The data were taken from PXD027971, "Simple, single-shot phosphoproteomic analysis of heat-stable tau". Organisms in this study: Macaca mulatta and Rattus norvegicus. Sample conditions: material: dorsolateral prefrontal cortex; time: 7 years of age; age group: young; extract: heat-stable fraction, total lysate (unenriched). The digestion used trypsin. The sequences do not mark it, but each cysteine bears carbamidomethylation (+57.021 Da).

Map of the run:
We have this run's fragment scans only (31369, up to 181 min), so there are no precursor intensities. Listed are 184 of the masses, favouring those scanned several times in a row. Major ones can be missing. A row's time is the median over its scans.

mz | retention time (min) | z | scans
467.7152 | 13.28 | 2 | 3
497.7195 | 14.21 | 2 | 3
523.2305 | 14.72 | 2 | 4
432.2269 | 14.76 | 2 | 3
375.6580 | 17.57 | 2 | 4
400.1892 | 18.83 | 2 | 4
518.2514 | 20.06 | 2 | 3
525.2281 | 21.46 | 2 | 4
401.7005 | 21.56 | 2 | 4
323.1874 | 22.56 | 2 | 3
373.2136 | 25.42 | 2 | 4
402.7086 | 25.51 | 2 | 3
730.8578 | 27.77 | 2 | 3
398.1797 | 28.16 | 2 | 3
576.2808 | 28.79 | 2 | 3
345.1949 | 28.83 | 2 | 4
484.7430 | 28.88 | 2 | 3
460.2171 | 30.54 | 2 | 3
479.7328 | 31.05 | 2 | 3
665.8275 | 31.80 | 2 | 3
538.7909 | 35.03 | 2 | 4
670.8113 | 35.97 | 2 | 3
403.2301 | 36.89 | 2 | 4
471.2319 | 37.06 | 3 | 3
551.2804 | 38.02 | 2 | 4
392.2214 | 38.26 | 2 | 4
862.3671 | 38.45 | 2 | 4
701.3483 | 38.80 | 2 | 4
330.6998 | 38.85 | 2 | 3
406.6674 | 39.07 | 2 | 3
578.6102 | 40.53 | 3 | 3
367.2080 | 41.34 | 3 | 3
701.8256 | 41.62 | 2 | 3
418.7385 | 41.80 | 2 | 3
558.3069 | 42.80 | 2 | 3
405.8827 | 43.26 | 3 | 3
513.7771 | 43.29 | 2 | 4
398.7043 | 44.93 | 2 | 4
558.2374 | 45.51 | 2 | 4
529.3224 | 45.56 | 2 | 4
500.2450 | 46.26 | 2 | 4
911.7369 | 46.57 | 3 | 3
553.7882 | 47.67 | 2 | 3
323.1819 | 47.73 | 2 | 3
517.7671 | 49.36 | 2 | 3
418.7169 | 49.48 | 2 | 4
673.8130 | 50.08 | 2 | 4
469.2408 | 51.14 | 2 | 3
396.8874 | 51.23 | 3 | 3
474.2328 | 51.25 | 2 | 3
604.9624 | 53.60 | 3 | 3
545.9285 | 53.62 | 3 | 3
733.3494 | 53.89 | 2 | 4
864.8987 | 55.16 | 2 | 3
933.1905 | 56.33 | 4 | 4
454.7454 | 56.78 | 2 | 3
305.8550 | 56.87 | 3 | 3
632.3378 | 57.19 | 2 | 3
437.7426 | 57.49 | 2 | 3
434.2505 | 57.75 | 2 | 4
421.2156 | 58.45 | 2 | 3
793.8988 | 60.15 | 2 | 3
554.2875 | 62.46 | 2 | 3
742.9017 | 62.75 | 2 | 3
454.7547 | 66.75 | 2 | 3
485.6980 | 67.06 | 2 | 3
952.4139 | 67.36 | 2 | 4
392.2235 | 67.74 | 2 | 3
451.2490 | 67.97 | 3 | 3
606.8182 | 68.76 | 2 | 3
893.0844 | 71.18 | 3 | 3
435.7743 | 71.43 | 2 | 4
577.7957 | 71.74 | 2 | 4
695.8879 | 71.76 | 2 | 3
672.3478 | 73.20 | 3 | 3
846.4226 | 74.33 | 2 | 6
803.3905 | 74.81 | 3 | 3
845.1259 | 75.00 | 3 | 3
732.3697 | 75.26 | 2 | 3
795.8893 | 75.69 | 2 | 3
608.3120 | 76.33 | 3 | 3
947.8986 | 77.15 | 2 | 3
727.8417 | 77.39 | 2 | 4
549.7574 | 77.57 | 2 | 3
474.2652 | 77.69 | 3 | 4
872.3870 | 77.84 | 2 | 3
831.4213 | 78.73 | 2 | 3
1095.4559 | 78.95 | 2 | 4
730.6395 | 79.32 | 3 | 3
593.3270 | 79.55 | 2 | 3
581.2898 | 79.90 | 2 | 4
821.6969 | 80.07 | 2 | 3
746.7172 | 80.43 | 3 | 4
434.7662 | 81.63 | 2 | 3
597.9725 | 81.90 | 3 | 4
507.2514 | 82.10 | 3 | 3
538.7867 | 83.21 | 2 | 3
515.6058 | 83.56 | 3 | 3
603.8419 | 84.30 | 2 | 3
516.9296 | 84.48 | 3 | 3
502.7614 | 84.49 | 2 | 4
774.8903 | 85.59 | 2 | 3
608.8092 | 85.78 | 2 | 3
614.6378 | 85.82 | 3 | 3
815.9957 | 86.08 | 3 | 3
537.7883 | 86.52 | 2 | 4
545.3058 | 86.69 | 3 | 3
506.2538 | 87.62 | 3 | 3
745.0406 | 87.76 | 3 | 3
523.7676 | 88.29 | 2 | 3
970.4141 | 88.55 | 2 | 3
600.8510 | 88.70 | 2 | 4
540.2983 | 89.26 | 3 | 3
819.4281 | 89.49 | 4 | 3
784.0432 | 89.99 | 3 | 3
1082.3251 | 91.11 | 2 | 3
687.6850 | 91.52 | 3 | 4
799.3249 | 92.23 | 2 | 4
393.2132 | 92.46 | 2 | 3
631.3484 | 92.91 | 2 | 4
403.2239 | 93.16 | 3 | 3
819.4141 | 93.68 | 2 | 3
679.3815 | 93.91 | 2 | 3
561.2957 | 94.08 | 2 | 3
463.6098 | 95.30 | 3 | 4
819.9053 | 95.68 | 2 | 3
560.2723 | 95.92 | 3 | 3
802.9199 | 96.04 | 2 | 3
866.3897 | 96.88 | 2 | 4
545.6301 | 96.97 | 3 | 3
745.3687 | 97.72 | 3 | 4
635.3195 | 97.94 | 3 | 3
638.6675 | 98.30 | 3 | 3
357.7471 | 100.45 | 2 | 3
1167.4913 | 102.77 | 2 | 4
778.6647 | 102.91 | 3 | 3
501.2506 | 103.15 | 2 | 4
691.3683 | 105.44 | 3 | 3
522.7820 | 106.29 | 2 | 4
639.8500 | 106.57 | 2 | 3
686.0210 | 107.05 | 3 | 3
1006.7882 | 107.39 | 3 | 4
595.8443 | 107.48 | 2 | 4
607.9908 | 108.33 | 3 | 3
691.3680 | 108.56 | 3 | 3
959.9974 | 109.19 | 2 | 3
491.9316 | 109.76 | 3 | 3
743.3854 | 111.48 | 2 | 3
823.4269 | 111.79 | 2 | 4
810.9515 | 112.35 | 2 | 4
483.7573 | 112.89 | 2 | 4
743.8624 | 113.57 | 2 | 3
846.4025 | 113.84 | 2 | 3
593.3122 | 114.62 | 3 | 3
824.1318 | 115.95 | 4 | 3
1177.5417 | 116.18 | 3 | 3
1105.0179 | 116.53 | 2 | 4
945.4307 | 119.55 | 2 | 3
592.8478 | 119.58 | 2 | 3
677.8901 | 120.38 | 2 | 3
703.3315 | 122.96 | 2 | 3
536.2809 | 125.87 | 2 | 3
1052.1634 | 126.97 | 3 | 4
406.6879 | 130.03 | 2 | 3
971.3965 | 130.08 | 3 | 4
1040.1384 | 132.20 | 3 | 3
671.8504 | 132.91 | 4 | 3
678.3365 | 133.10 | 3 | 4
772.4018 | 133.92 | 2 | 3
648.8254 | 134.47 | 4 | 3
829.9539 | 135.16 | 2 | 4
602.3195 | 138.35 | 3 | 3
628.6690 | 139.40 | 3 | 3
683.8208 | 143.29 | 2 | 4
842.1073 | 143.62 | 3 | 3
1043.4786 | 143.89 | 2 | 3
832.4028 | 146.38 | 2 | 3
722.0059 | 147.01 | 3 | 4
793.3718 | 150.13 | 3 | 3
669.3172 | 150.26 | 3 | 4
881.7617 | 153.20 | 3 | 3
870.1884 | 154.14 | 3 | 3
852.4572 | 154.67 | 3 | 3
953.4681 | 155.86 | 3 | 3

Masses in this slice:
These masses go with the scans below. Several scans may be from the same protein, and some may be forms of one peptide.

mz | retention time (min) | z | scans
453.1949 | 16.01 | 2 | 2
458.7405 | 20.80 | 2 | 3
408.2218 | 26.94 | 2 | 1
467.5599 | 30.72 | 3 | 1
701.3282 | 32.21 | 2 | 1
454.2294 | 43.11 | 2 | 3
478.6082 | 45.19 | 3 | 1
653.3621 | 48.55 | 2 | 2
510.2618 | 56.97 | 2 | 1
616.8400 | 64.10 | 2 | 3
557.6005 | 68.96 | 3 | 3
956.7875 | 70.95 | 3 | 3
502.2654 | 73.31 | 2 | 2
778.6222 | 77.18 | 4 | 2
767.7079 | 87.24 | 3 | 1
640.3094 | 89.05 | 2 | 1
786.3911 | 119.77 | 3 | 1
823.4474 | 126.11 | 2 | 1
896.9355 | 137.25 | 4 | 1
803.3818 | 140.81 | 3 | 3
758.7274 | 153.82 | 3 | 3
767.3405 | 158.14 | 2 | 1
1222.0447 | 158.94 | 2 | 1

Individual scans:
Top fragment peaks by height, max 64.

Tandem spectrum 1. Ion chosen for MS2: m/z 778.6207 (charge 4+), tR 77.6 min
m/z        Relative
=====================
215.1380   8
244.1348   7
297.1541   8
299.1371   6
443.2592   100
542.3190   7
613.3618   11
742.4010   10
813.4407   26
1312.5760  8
Candidate: DKTVEIHEENEVASGTQSGGTEAEAVPAQK
ID confidence: tentative
Alternatives: none close
Fragment matches: 297.1541 -> internal PAQ, 443.2592 -> y4, 542.3190 -> y5, 613.3618 -> y6, 742.4010 -> y7, 813.4407 -> y8

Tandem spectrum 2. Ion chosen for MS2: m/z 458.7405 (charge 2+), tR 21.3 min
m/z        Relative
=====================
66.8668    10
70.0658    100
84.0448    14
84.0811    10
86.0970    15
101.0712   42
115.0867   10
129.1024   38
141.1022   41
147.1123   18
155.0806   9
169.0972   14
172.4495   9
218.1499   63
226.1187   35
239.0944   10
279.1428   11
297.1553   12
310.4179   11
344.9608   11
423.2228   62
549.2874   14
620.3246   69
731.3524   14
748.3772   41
Candidate: APQATTEAK
ID confidence: confident
Alternatives: none close
Fragment matches: 70.0658 -> imm P, 84.0448 -> imm E-H2O, 84.0811 -> imm K-NH3, 101.0712 -> imm Q, 129.1024 -> y1-H2O, 141.1022 -> a2, 147.1123 -> y1, 169.0972 -> b2, 218.1499 -> y2, 226.1187 -> internal PQ, 279.1428 -> b3-H2O, 297.1553 -> b3, 423.2228 -> y8++, 549.2874 -> y5, 620.3246 -> y6, 731.3524 -> y7-NH3, 748.3772 -> y7

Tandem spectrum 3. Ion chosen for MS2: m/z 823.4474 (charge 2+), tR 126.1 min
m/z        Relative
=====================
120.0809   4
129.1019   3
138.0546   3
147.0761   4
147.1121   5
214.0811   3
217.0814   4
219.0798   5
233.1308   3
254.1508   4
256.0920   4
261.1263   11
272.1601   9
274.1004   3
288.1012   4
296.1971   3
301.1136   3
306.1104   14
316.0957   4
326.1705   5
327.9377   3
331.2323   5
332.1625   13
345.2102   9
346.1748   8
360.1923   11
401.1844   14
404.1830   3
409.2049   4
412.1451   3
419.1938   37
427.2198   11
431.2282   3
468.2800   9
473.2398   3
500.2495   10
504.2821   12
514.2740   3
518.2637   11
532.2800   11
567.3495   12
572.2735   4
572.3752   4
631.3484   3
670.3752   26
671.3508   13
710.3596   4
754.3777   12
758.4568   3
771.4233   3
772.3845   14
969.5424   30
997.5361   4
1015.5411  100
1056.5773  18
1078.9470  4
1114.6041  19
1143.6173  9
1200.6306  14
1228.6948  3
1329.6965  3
Candidate: LSAM[+15.9949]LVPFTPEVTPK
ID confidence: confident
Alternatives: none close
Fragment matches: 120.0809 -> imm F, 129.1019 -> y1-H2O, 147.1121 -> y1, 219.0798 -> internal AM[+15.9949], 233.1308 -> internal M[+15.9949]L-CO, 254.1508 -> b3-H2O, 261.1263 -> internal M[+15.9949]L, 272.1601 -> b3, 288.1012 -> internal SAM[+15.9949]-H2O, 306.1104 -> internal SAM[+15.9949], 326.1705 -> internal PEV, 332.1625 -> internal AM[+15.9949]L, 345.2102 -> y3, 346.1748 -> internal PFT, 360.1923 -> internal M[+15.9949]LV, 401.1844 -> b4-H2O, 419.1938 -> b4, 427.2198 -> internal TPEV, 431.2282 -> internal AM[+15.9949]LV, 468.2800 -> b5-CH4SO, 504.2821 -> a5, 514.2740 -> b5-H2O, 532.2800 -> b5, 567.3495 -> b6-CH4SO, 572.2735 -> internal PFTPE, 631.3484 -> b6, 670.3752 -> y6, 771.4233 -> y7, 997.5361 -> y9-H2O, 1015.5411 -> y9, 1114.6041 -> y10
Probably co-isolated: SSGSEGSSPNWLQALK/2 at m/z 824.40, with 331.2323 -> y3, 572.3752 -> y5, 758.4568 -> y6, 969.5424 -> y8, 1056.5773 -> y9, 1143.6173 -> y10, 1200.6306 -> y11

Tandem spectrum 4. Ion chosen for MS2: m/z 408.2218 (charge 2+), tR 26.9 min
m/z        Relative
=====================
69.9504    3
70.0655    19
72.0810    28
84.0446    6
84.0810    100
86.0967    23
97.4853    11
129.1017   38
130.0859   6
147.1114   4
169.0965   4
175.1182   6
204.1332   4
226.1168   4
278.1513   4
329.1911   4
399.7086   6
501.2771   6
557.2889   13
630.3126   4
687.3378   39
Candidate: KGETAPGR
ID confidence: confident
Alternatives: none close
Fragment matches: 70.0655 -> imm P, 84.0446 -> imm E-H2O, 84.0810 -> imm K-NH3, 169.0965 -> b2-NH3, 175.1182 -> y1, 226.1168 -> internal APG, 329.1911 -> y3, 399.7086 -> parent-NH3++, 501.2771 -> y5, 630.3126 -> y6, 687.3378 -> y7

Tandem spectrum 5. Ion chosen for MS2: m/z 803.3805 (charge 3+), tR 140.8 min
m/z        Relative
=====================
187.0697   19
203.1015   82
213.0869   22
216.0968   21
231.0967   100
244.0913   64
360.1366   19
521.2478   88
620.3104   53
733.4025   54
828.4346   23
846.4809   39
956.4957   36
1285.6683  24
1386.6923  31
Candidate: TEETATEM[+15.9949]LTSELQTQAHMIK
ID confidence: fairly confident
Alternatives: none close
Fragment matches: 203.1015 -> a2, 213.0869 -> b2-H2O, 231.0967 -> b2, 360.1366 -> b3, 828.4346 -> y7, 956.4957 -> y8, 1285.6683 -> y11, 1386.6923 -> y12

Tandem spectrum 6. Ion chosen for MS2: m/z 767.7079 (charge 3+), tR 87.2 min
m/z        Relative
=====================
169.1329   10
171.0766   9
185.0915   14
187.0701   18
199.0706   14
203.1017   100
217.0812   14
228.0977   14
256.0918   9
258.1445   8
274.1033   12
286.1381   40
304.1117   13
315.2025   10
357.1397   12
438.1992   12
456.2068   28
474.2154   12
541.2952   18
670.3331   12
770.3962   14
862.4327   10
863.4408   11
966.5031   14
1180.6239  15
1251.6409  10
Candidate: VGESTPVSEKPVSAAVDASASESP
ID confidence: tentative
Alternatives: none close
Fragment matches: 185.0915 -> y2-H2O, 187.0701 -> internal GE, 199.0706 -> internal ES-H2O, 203.1017 -> y2, 217.0812 -> internal ES, 256.0918 -> internal GES-H2O, 258.1445 -> a3, 274.1033 -> internal GES, 286.1381 -> b3, 304.1117 -> internal SES, 456.2068 -> b5-H2O, 474.2154 -> b5, 541.2952 -> internal PVSEK, 670.3331 -> b7

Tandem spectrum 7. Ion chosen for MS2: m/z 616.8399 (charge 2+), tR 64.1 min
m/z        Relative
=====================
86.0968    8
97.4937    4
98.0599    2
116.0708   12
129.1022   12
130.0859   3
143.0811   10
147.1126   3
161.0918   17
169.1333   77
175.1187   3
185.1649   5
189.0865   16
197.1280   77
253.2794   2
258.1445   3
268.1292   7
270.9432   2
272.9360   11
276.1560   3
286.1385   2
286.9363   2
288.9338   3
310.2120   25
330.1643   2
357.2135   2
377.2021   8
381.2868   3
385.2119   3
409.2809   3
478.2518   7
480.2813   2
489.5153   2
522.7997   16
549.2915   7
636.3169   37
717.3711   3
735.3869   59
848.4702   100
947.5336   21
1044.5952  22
Candidate: STPVIVSATTEK
ID confidence: confident
Alternatives: none close
Fragment matches: 86.0968 -> imm L/I, 129.1022 -> y1-H2O, 130.0859 -> y1-NH3, 147.1126 -> y1, 161.0918 -> a2, 169.1333 -> internal PV-CO, 189.0865 -> b2, 197.1280 -> internal PV, 258.1445 -> a3, 268.1292 -> b3-H2O, 276.1560 -> y2, 286.1385 -> b3, 310.2120 -> internal PVI, 357.2135 -> a4, 377.2021 -> y3, 385.2119 -> b4, 409.2809 -> internal PVIV, 478.2518 -> y4, 480.2813 -> b5-H2O, 522.7997 -> y10++, 549.2915 -> y5, 636.3169 -> y6, 717.3711 -> y7-H2O, 735.3869 -> y7, 848.4702 -> y8, 947.5336 -> y9, 1044.5952 -> y10

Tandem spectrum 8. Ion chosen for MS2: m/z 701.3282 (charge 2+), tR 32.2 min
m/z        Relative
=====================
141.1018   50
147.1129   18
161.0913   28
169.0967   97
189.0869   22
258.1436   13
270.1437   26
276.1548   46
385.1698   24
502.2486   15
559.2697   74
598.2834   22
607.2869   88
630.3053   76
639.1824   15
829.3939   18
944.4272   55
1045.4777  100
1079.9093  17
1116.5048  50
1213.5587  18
Candidate: TSPATN[+0.9840]QAAGPEEK
ID confidence: fairly confident
Alternatives: none close
Fragment matches: 141.1018 -> internal PA-CO, 147.1129 -> y1, 161.0913 -> a2, 169.0967 -> internal PA, 189.0869 -> b2, 258.1436 -> a3, 270.1437 -> internal PAT, 276.1548 -> y2, 385.1698 -> internal PATN[+0.9840], 502.2486 -> y4, 559.2697 -> y5, 598.2834 -> y12-H2O++, 607.2869 -> y12++, 630.3053 -> y6, 829.3939 -> y8, 944.4272 -> y9, 1045.4777 -> y10, 1116.5048 -> y11, 1213.5587 -> y12

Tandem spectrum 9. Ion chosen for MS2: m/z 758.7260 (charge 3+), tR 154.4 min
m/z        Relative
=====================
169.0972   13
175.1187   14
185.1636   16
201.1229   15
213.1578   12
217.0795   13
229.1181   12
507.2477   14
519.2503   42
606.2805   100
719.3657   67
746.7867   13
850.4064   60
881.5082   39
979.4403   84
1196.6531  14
Candidate: VLSKPAEGVVSEVEMLSSQER
ID confidence: fairly confident
Alternatives: none close
Fragment matches: 169.0972 -> internal PA, 175.1187 -> y1, 185.1636 -> a2, 201.1229 -> internal LS, 213.1578 -> b2, 217.0795 -> internal SE, 229.1181 -> internal EV, 519.2503 -> y4, 606.2805 -> y5, 719.3657 -> y6, 850.4064 -> y7, 881.5082 -> b9, 979.4403 -> y8, 1196.6531 -> b12

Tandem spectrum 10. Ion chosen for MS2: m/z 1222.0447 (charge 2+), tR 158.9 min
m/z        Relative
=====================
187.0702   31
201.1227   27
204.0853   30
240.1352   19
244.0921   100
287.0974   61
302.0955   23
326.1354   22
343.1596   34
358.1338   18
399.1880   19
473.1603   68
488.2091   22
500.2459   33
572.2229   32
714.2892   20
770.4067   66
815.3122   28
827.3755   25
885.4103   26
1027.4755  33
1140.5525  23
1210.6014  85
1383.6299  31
Candidate: unidentified

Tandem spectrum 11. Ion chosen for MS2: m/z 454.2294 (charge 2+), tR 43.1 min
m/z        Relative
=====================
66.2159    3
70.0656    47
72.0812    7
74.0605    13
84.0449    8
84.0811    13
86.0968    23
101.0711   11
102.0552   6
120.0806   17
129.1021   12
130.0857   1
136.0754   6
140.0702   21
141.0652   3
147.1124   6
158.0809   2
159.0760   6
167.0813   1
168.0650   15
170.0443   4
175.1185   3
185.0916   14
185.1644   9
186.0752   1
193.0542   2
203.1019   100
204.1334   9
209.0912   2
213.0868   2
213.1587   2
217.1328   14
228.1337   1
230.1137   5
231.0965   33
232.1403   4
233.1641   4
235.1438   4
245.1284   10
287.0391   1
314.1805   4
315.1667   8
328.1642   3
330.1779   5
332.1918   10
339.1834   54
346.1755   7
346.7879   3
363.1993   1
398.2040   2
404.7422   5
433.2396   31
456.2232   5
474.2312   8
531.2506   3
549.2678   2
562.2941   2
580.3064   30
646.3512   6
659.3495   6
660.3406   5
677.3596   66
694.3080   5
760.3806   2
Candidate: TEPFTQGK
ID confidence: confident
Alternatives: none close
Fragment matches: 70.0656 -> imm P, 74.0605 -> a1, 84.0449 -> imm E-H2O, 84.0811 -> imm K-NH3, 101.0711 -> imm Q, 102.0552 -> imm E, 120.0806 -> imm F, 129.1021 -> y1-H2O, 130.0857 -> y1-NH3, 147.1124 -> y1, 203.1019 -> a2, 204.1334 -> y2, 213.0868 -> b2-H2O, 217.1328 -> internal PF-CO, 230.1137 -> internal TQ, 231.0965 -> b2, 245.1284 -> internal PF, 314.1805 -> y3-H2O, 315.1667 -> y3-NH3, 328.1642 -> internal PFT-H2O, 330.1779 -> y6-H2O++, 332.1918 -> y3, 339.1834 -> y6++, 346.1755 -> internal PFT, 433.2396 -> y4, 474.2312 -> internal PFTQ, 531.2506 -> internal PFTQG, 562.2941 -> y5-H2O, 580.3064 -> y5, 659.3495 -> y6-H2O, 677.3596 -> y6

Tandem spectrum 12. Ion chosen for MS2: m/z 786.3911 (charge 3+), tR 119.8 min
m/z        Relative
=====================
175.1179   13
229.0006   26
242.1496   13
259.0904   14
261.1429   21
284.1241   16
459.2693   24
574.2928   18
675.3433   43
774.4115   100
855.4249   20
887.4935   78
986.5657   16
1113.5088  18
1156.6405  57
Candidate: KGQGALN[+0.9840]GQEEEEVIVTDVGQR
ID confidence: leaning
Alternatives: none close
Fragment matches: 175.1179 -> y1, 242.1496 -> internal GAL, 259.0904 -> internal EE, 459.2693 -> y4, 574.2928 -> y5, 675.3433 -> y6, 774.4115 -> y7, 855.4249 -> b9, 887.4935 -> y8, 986.5657 -> y9, 1113.5088 -> b11

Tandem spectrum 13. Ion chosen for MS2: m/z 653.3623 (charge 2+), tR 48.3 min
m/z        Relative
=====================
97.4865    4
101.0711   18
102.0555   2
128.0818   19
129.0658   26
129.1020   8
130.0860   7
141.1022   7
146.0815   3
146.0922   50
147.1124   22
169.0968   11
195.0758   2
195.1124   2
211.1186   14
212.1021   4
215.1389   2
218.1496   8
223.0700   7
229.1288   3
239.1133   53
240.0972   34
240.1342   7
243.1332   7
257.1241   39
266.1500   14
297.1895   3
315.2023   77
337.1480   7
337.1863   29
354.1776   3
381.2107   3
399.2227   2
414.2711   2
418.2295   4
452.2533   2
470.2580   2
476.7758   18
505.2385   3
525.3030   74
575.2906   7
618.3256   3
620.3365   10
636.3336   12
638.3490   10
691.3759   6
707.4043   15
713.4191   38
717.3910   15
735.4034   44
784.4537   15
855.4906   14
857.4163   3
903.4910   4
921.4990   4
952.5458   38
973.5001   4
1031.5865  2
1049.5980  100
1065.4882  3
Candidate: QQPPAAPTTVPAK
ID confidence: confident
Alternatives: none close
Fragment matches: 101.0711 -> a1, 129.1020 -> y1-H2O, 130.0860 -> y1-NH3, 141.1022 -> internal PA-CO, 147.1124 -> y1, 169.0968 -> internal PA, 195.1124 -> internal PP, 218.1496 -> y2, 229.1288 -> a2, 239.1133 -> b2-H2O, 240.0972 -> b2-NH3, 240.1342 -> internal PAA, 257.1241 -> b2, 266.1500 -> internal PPA, 297.1895 -> y3-H2O, 315.2023 -> y3, 337.1480 -> b3-NH3, 337.1863 -> internal PPAA, 354.1776 -> b3, 399.2227 -> internal PTTV, 414.2711 -> y4, 476.7758 -> y10++, 505.2385 -> b5-NH3, 525.3030 -> y11++, 575.2906 -> b6-H2O, 713.4191 -> y7, 784.4537 -> y8, 855.4906 -> y9, 952.5458 -> y10, 973.5001 -> b10-H2O, 1031.5865 -> y11-H2O, 1049.5980 -> y11

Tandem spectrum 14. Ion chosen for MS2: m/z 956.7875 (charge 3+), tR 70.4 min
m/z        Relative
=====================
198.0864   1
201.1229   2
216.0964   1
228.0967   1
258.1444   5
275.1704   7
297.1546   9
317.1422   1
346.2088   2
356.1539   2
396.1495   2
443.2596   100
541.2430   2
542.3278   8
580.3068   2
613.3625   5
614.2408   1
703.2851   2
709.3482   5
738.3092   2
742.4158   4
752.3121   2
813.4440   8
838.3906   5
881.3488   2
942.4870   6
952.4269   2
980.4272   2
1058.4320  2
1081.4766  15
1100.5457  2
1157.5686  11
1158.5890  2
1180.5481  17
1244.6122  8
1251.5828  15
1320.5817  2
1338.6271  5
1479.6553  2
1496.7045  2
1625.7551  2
Candidate: TVEIHEENEVASGTQSGGTEAEAVPAQK
ID confidence: confident
Alternatives: none close
Fragment matches: 198.0864 -> internal QS-H2O, 201.1229 -> b2, 216.0964 -> internal QS, 258.1444 -> y2-NH3, 275.1704 -> y2, 297.1546 -> internal PAQ, 317.1422 -> internal TQS, 346.2088 -> y3, 396.1495 -> internal HEE, 443.2596 -> y4, 541.2430 -> b9++, 542.3278 -> y5, 580.3068 -> b5, 613.3625 -> y6, 709.3482 -> b6, 742.4158 -> y7, 813.4440 -> y8, 838.3906 -> b7, 942.4870 -> y9, 952.4269 -> b8, 1081.4766 -> b9, 1100.5457 -> y11, 1157.5686 -> y12, 1180.5481 -> b10, 1244.6122 -> y13, 1251.5828 -> b11, 1338.6271 -> b12, 1479.6553 -> b14-NH3

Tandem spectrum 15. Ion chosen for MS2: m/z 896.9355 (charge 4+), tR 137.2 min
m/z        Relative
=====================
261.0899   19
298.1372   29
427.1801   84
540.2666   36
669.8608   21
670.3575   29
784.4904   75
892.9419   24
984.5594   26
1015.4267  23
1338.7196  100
Candidate: MEVEETAGSVPAEELVEMNAEPQEAEPAKELVK with an M+1 precursor
ID confidence: tentative
Alternatives: MEVEETAGSVPAEELVEMN[+0.9840]AEPQEAEPAKELVK (doubtful)
Either deamidation, or the instrument picked a heavier isotope.
Fragment matches (first sequence): 261.0899 -> b2, 298.1372 -> internal PAE, 427.1801 -> internal PAEE, 540.2666 -> internal PAEEL, 669.8608 -> y12++, 670.3575 -> y12++ isotope, 784.4904 -> y7, 984.5594 -> y9, 1015.4267 -> b10-H2O, 1338.7196 -> y12

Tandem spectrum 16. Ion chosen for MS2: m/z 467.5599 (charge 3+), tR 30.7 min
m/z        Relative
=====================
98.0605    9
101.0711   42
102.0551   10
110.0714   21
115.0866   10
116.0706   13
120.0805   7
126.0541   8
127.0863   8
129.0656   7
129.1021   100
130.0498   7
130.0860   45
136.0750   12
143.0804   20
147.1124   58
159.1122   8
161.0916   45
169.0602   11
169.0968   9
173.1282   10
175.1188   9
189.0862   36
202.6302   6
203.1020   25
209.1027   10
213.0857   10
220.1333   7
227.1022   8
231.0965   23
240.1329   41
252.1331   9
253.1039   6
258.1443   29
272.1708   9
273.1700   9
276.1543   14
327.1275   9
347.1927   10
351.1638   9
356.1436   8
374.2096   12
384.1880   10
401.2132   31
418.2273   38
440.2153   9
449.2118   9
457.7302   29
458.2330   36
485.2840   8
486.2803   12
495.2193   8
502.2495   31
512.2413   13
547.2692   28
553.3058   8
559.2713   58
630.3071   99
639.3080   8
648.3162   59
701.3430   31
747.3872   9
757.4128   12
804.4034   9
Against scan 8, this peptide measures about 0.98 Da lighter. Recurring here: scan 8's b2, y1, y2, y4, y5 and y6.
Candidate: TSPATNQAAGPEEK
ID confidence: confident
Alternatives: none close
Fragment matches: 101.0711 -> imm Q, 102.0551 -> imm E, 129.1021 -> y1-H2O, 130.0860 -> y1-NH3, 147.1124 -> y1, 161.0916 -> a2, 189.0862 -> b2, 203.1020 -> y3++, 258.1443 -> a3, 276.1543 -> y2, 356.1436 -> internal PEE, 384.1880 -> internal PATN, 440.2153 -> b5-H2O, 502.2495 -> y4, 512.2413 -> internal PATNQ, 559.2713 -> y5, 630.3071 -> y6, 701.3430 -> y7

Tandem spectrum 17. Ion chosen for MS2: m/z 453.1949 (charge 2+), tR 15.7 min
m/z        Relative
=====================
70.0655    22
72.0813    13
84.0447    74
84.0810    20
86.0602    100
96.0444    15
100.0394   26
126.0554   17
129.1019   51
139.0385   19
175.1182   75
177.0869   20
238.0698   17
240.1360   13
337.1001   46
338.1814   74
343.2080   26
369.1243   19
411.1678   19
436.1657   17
Candidate: no reliable match

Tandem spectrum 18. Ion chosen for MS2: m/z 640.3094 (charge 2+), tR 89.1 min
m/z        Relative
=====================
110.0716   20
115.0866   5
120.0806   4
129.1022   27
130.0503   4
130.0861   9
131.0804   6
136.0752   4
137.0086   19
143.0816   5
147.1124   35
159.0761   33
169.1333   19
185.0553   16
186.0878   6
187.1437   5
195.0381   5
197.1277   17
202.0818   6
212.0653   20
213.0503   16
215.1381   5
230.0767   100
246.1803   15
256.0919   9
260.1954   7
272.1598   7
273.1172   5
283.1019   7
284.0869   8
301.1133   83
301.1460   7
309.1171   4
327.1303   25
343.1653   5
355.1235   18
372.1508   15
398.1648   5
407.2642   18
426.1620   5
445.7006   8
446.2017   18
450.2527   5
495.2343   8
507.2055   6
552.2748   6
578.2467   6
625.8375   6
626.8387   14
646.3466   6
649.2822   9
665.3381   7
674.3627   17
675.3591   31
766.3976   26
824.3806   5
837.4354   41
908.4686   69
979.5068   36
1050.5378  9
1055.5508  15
Candidate: DNAAAATEEFIK
ID confidence: confident
Alternatives: none close
Fragment matches: 115.0866 -> internal AA-CO, 120.0806 -> imm F, 129.1022 -> y1-H2O, 130.0861 -> y1-NH3, 143.0816 -> internal AA, 147.1124 -> y1, 186.0878 -> internal NA, 202.0818 -> a2, 212.0653 -> b2-H2O, 213.0503 -> b2-NH3, 230.0767 -> b2, 260.1954 -> y2, 273.1172 -> a3, 283.1019 -> b3-H2O, 284.0869 -> b3-NH3, 301.1133 -> b3, 355.1235 -> b4-NH3, 372.1508 -> b4, 407.2642 -> y3, 426.1620 -> b5-NH3, 507.2055 -> internal TEEF, 766.3976 -> y6, 837.4354 -> y7, 908.4686 -> y8, 979.5068 -> y9, 1050.5378 -> y10

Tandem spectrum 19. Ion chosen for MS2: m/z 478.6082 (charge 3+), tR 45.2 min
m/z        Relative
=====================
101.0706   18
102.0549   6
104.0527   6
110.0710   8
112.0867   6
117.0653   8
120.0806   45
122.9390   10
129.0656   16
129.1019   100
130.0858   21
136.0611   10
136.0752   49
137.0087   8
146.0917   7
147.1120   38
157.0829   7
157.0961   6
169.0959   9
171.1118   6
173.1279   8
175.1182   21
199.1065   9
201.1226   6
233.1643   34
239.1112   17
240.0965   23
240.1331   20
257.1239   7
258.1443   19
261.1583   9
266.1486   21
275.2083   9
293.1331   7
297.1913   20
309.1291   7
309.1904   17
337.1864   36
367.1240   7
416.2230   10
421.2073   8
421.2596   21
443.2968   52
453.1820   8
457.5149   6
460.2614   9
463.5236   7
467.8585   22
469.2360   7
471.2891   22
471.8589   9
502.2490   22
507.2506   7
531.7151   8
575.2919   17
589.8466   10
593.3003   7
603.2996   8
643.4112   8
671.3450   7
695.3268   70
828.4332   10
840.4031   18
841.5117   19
Compared with scan 13, the neutral mass is about 128.09 Da heavier. Shared peaks include that scan's b2 and y1. Moved by the same mass: scan 13's y3 to 443.2968 (y4 here), y7 to 841.5117 (y8 here).
Candidate: QQPPAAPTTVPAKK
ID confidence: fairly confident
Alternatives: none close
Fragment matches: 101.0706 -> a1, 129.1019 -> y1-H2O, 130.0858 -> y1-NH3, 147.1120 -> y1, 239.1112 -> b2-H2O, 240.0965 -> b2-NH3, 240.1331 -> internal PAA, 257.1239 -> b2, 266.1486 -> internal PPA, 275.2083 -> y2, 297.1913 -> internal PAK, 337.1864 -> internal PPAA, 421.2596 -> y8++, 443.2968 -> y4, 575.2919 -> b6-H2O, 593.3003 -> b6, 643.4112 -> y6, 841.5117 -> y8

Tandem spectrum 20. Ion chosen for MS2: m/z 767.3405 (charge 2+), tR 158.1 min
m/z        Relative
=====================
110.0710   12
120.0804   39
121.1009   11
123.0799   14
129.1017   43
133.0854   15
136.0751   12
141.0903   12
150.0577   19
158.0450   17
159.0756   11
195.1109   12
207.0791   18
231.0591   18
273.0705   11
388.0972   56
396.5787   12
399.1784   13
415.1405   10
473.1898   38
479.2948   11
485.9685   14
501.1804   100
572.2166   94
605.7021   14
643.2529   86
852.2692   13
Candidate: none found

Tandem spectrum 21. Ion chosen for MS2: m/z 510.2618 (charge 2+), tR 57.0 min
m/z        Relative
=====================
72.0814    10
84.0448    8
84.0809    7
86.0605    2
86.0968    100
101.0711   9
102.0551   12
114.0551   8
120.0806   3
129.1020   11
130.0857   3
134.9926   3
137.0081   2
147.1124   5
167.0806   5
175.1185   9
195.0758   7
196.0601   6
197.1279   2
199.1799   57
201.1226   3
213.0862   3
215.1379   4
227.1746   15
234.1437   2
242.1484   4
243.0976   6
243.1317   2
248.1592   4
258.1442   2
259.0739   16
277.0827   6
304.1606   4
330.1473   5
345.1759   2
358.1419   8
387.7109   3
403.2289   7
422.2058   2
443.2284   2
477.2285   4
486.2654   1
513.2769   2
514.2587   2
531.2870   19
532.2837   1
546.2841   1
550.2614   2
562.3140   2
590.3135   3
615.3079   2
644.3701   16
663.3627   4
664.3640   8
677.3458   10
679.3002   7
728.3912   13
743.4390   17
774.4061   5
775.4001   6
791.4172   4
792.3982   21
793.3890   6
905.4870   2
Candidate: EM[+15.9949]VIQVER
ID confidence: confident
Alternatives: none close
Fragment matches: 72.0814 -> imm V, 84.0448 -> imm E-H2O, 86.0968 -> imm L/I, 101.0711 -> imm Q, 102.0551 -> a1, 175.1185 -> y1, 213.0862 -> b2-CH4SO, 242.1484 -> internal IQ, 259.0739 -> b2-H2O, 277.0827 -> b2, 304.1606 -> y2, 358.1419 -> b3-H2O, 403.2289 -> y3, 513.2769 -> y4-H2O, 514.2587 -> y4-NH3, 531.2870 -> y4, 644.3701 -> y5, 743.4390 -> y6

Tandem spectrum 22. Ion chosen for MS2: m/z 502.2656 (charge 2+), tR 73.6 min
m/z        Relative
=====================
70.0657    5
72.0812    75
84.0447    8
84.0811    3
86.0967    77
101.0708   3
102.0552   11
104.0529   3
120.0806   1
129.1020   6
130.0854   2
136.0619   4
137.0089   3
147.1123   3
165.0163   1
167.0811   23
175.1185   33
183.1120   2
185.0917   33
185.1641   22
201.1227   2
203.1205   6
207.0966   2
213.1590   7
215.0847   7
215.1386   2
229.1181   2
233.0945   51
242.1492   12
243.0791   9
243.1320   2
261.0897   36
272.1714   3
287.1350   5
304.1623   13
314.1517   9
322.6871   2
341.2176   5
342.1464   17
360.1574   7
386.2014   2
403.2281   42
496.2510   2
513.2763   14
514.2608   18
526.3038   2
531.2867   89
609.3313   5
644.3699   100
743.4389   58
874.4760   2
Relative to scan 21, the neutral mass is about 15.99 Da lighter. Recurring here: scan 21's y1, y2, y3, y4, y5 and y6. Moved by the same mass: that scan's b2 to 261.0897.
Candidate: EMVIQVER
ID confidence: confident
Alternatives: none close
Fragment matches: 72.0812 -> imm V, 84.0447 -> imm E-H2O, 86.0967 -> imm L/I, 101.0708 -> imm Q, 102.0552 -> a1, 104.0529 -> imm M, 175.1185 -> y1, 185.1641 -> internal VI-CO, 201.1227 -> internal VE-CO, 213.1590 -> internal VI, 229.1181 -> internal VE, 233.0945 -> a2, 242.1492 -> internal IQ, 243.0791 -> b2-H2O, 261.0897 -> b2, 287.1350 -> y2-NH3, 304.1623 -> y2, 322.6871 -> y5++, 341.2176 -> internal VIQ, 342.1464 -> b3-H2O, 360.1574 -> b3, 386.2014 -> y3-NH3, 403.2281 -> y3, 513.2763 -> y4-H2O, 514.2608 -> y4-NH3, 531.2867 -> y4, 644.3699 -> y5, 743.4389 -> y6, 874.4760 -> y7

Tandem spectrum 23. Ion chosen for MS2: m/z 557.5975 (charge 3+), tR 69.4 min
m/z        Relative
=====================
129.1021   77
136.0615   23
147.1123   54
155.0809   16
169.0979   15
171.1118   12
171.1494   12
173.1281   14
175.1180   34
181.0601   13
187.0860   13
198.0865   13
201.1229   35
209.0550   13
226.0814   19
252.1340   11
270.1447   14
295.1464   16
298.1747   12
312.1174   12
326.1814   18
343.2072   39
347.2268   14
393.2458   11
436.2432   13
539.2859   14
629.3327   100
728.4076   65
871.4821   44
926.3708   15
Candidate: no peptide assigned

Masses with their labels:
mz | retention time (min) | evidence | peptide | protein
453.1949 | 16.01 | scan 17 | no label | -
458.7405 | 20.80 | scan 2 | APQATTEAK | BM88 antigen (A0A8J8Y4J7)
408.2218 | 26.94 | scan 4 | KGETAPGR | CHGA
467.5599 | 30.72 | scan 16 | TSPATNQAAGPEEK | PCP4L1
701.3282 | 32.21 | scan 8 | TSPATN[+0.9840]QAAGPEEK | PCP4L1
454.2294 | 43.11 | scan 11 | TEPFTQGK | A kinase-anchoring proteins AKAP-5 and AKAP-12 calmodulin (CaM)-binding domain-containing protein (G7MQ44)
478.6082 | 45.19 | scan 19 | QQPPAAPTTVPAKK | BM88 antigen (A0A8J8Y4J7)
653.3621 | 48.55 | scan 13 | QQPPAAPTTVPAK | BM88 antigen (A0A8J8Y4J7)
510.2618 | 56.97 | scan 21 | EM[+15.9949]VIQVER | A kinase-anchoring proteins AKAP-5 and AKAP-12 calmodulin (CaM)-binding domain-containing protein (G7MQ44)
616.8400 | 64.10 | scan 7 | STPVIVSATTEK | A kinase-anchoring proteins AKAP-5 and AKAP-12 calmodulin (CaM)-binding domain-containing protein (G7MQ44)
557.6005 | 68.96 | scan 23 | no label | -
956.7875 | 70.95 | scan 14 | TVEIHEENEVASGTQSGGTEAEAVPAQK | A kinase-anchoring proteins AKAP-5 and AKAP-12 calmodulin (CaM)-binding domain-containing protein (G7MQ44)
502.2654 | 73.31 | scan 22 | EMVIQVER | A kinase-anchoring proteins AKAP-5 and AKAP-12 calmodulin (CaM)-binding domain-containing protein (G7MQ44)
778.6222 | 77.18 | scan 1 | DKTVEIHEENEVASGTQSGGTEAEAVPAQK (uncertain) | A kinase-anchoring proteins AKAP-5 and AKAP-12 calmodulin (CaM)-binding domain-containing protein (G7MQ44), if the peptide is right
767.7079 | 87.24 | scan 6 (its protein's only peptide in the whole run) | VGESTPVSEKPVSAAVDASASESP (uncertain) | PDZ GRASP-type domain-containing protein (G7N8A5), if the peptide is right (rests on one peptide)
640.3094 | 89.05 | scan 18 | DNAAAATEEFIK | Fructose-bisphosphate aldolase (A0A8J8Y737)
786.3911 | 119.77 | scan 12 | KGQGALN[+0.9840]GQEEEEVIVTDVGQR (uncertain) | A kinase-anchoring proteins AKAP-5 and AKAP-12 calmodulin (CaM)-binding domain-containing protein (G7MQ44), if the peptide is right
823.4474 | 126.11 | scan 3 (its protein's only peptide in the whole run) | LSAM[+15.9949]LVPFTPEVTPK | HMGN5 (rests on one peptide)
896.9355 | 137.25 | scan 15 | MEVEETAGSVPAEELVEMNAEPQEAEPAKELVK with an M+1 precursor (only a guess) | A kinase-anchoring proteins AKAP-5 and AKAP-12 calmodulin (CaM)-binding domain-containing protein (G7MQ44), if the peptide is right
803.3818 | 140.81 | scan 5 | TEETATEM[+15.9949]LTSELQTQAHMIK | A kinase-anchoring proteins AKAP-5 and AKAP-12 calmodulin (CaM)-binding domain-containing protein (G7MQ44)
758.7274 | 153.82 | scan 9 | VLSKPAEGVVSEVEMLSSQER | A kinase-anchoring proteins AKAP-5 and AKAP-12 calmodulin (CaM)-binding domain-containing protein (G7MQ44)
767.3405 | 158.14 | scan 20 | no label | -
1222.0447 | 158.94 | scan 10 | no label | -

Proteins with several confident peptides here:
- Scans 2, 13 and 19: 3 peptides of BM88 antigen (EGK_05829, A0A8J8Y4J7). These scans cover residues 17-25 and 49-62 of its 152 residues.
- Scans 5, 7, 9, 11, 14, 21 and 22: 6 peptides of A kinase-anchoring proteins AKAP-5 and AKAP-12 calmodulin (CaM)-binding domain-containing protein (EGK_15252, G7MQ44). These scans cover residues 434-454, 1049-1056, 1137-1164, 1282-1289, 1429-1440 and 1511-1531 of its 1729 residues. Scans 1, 12 and 15 may belong here too.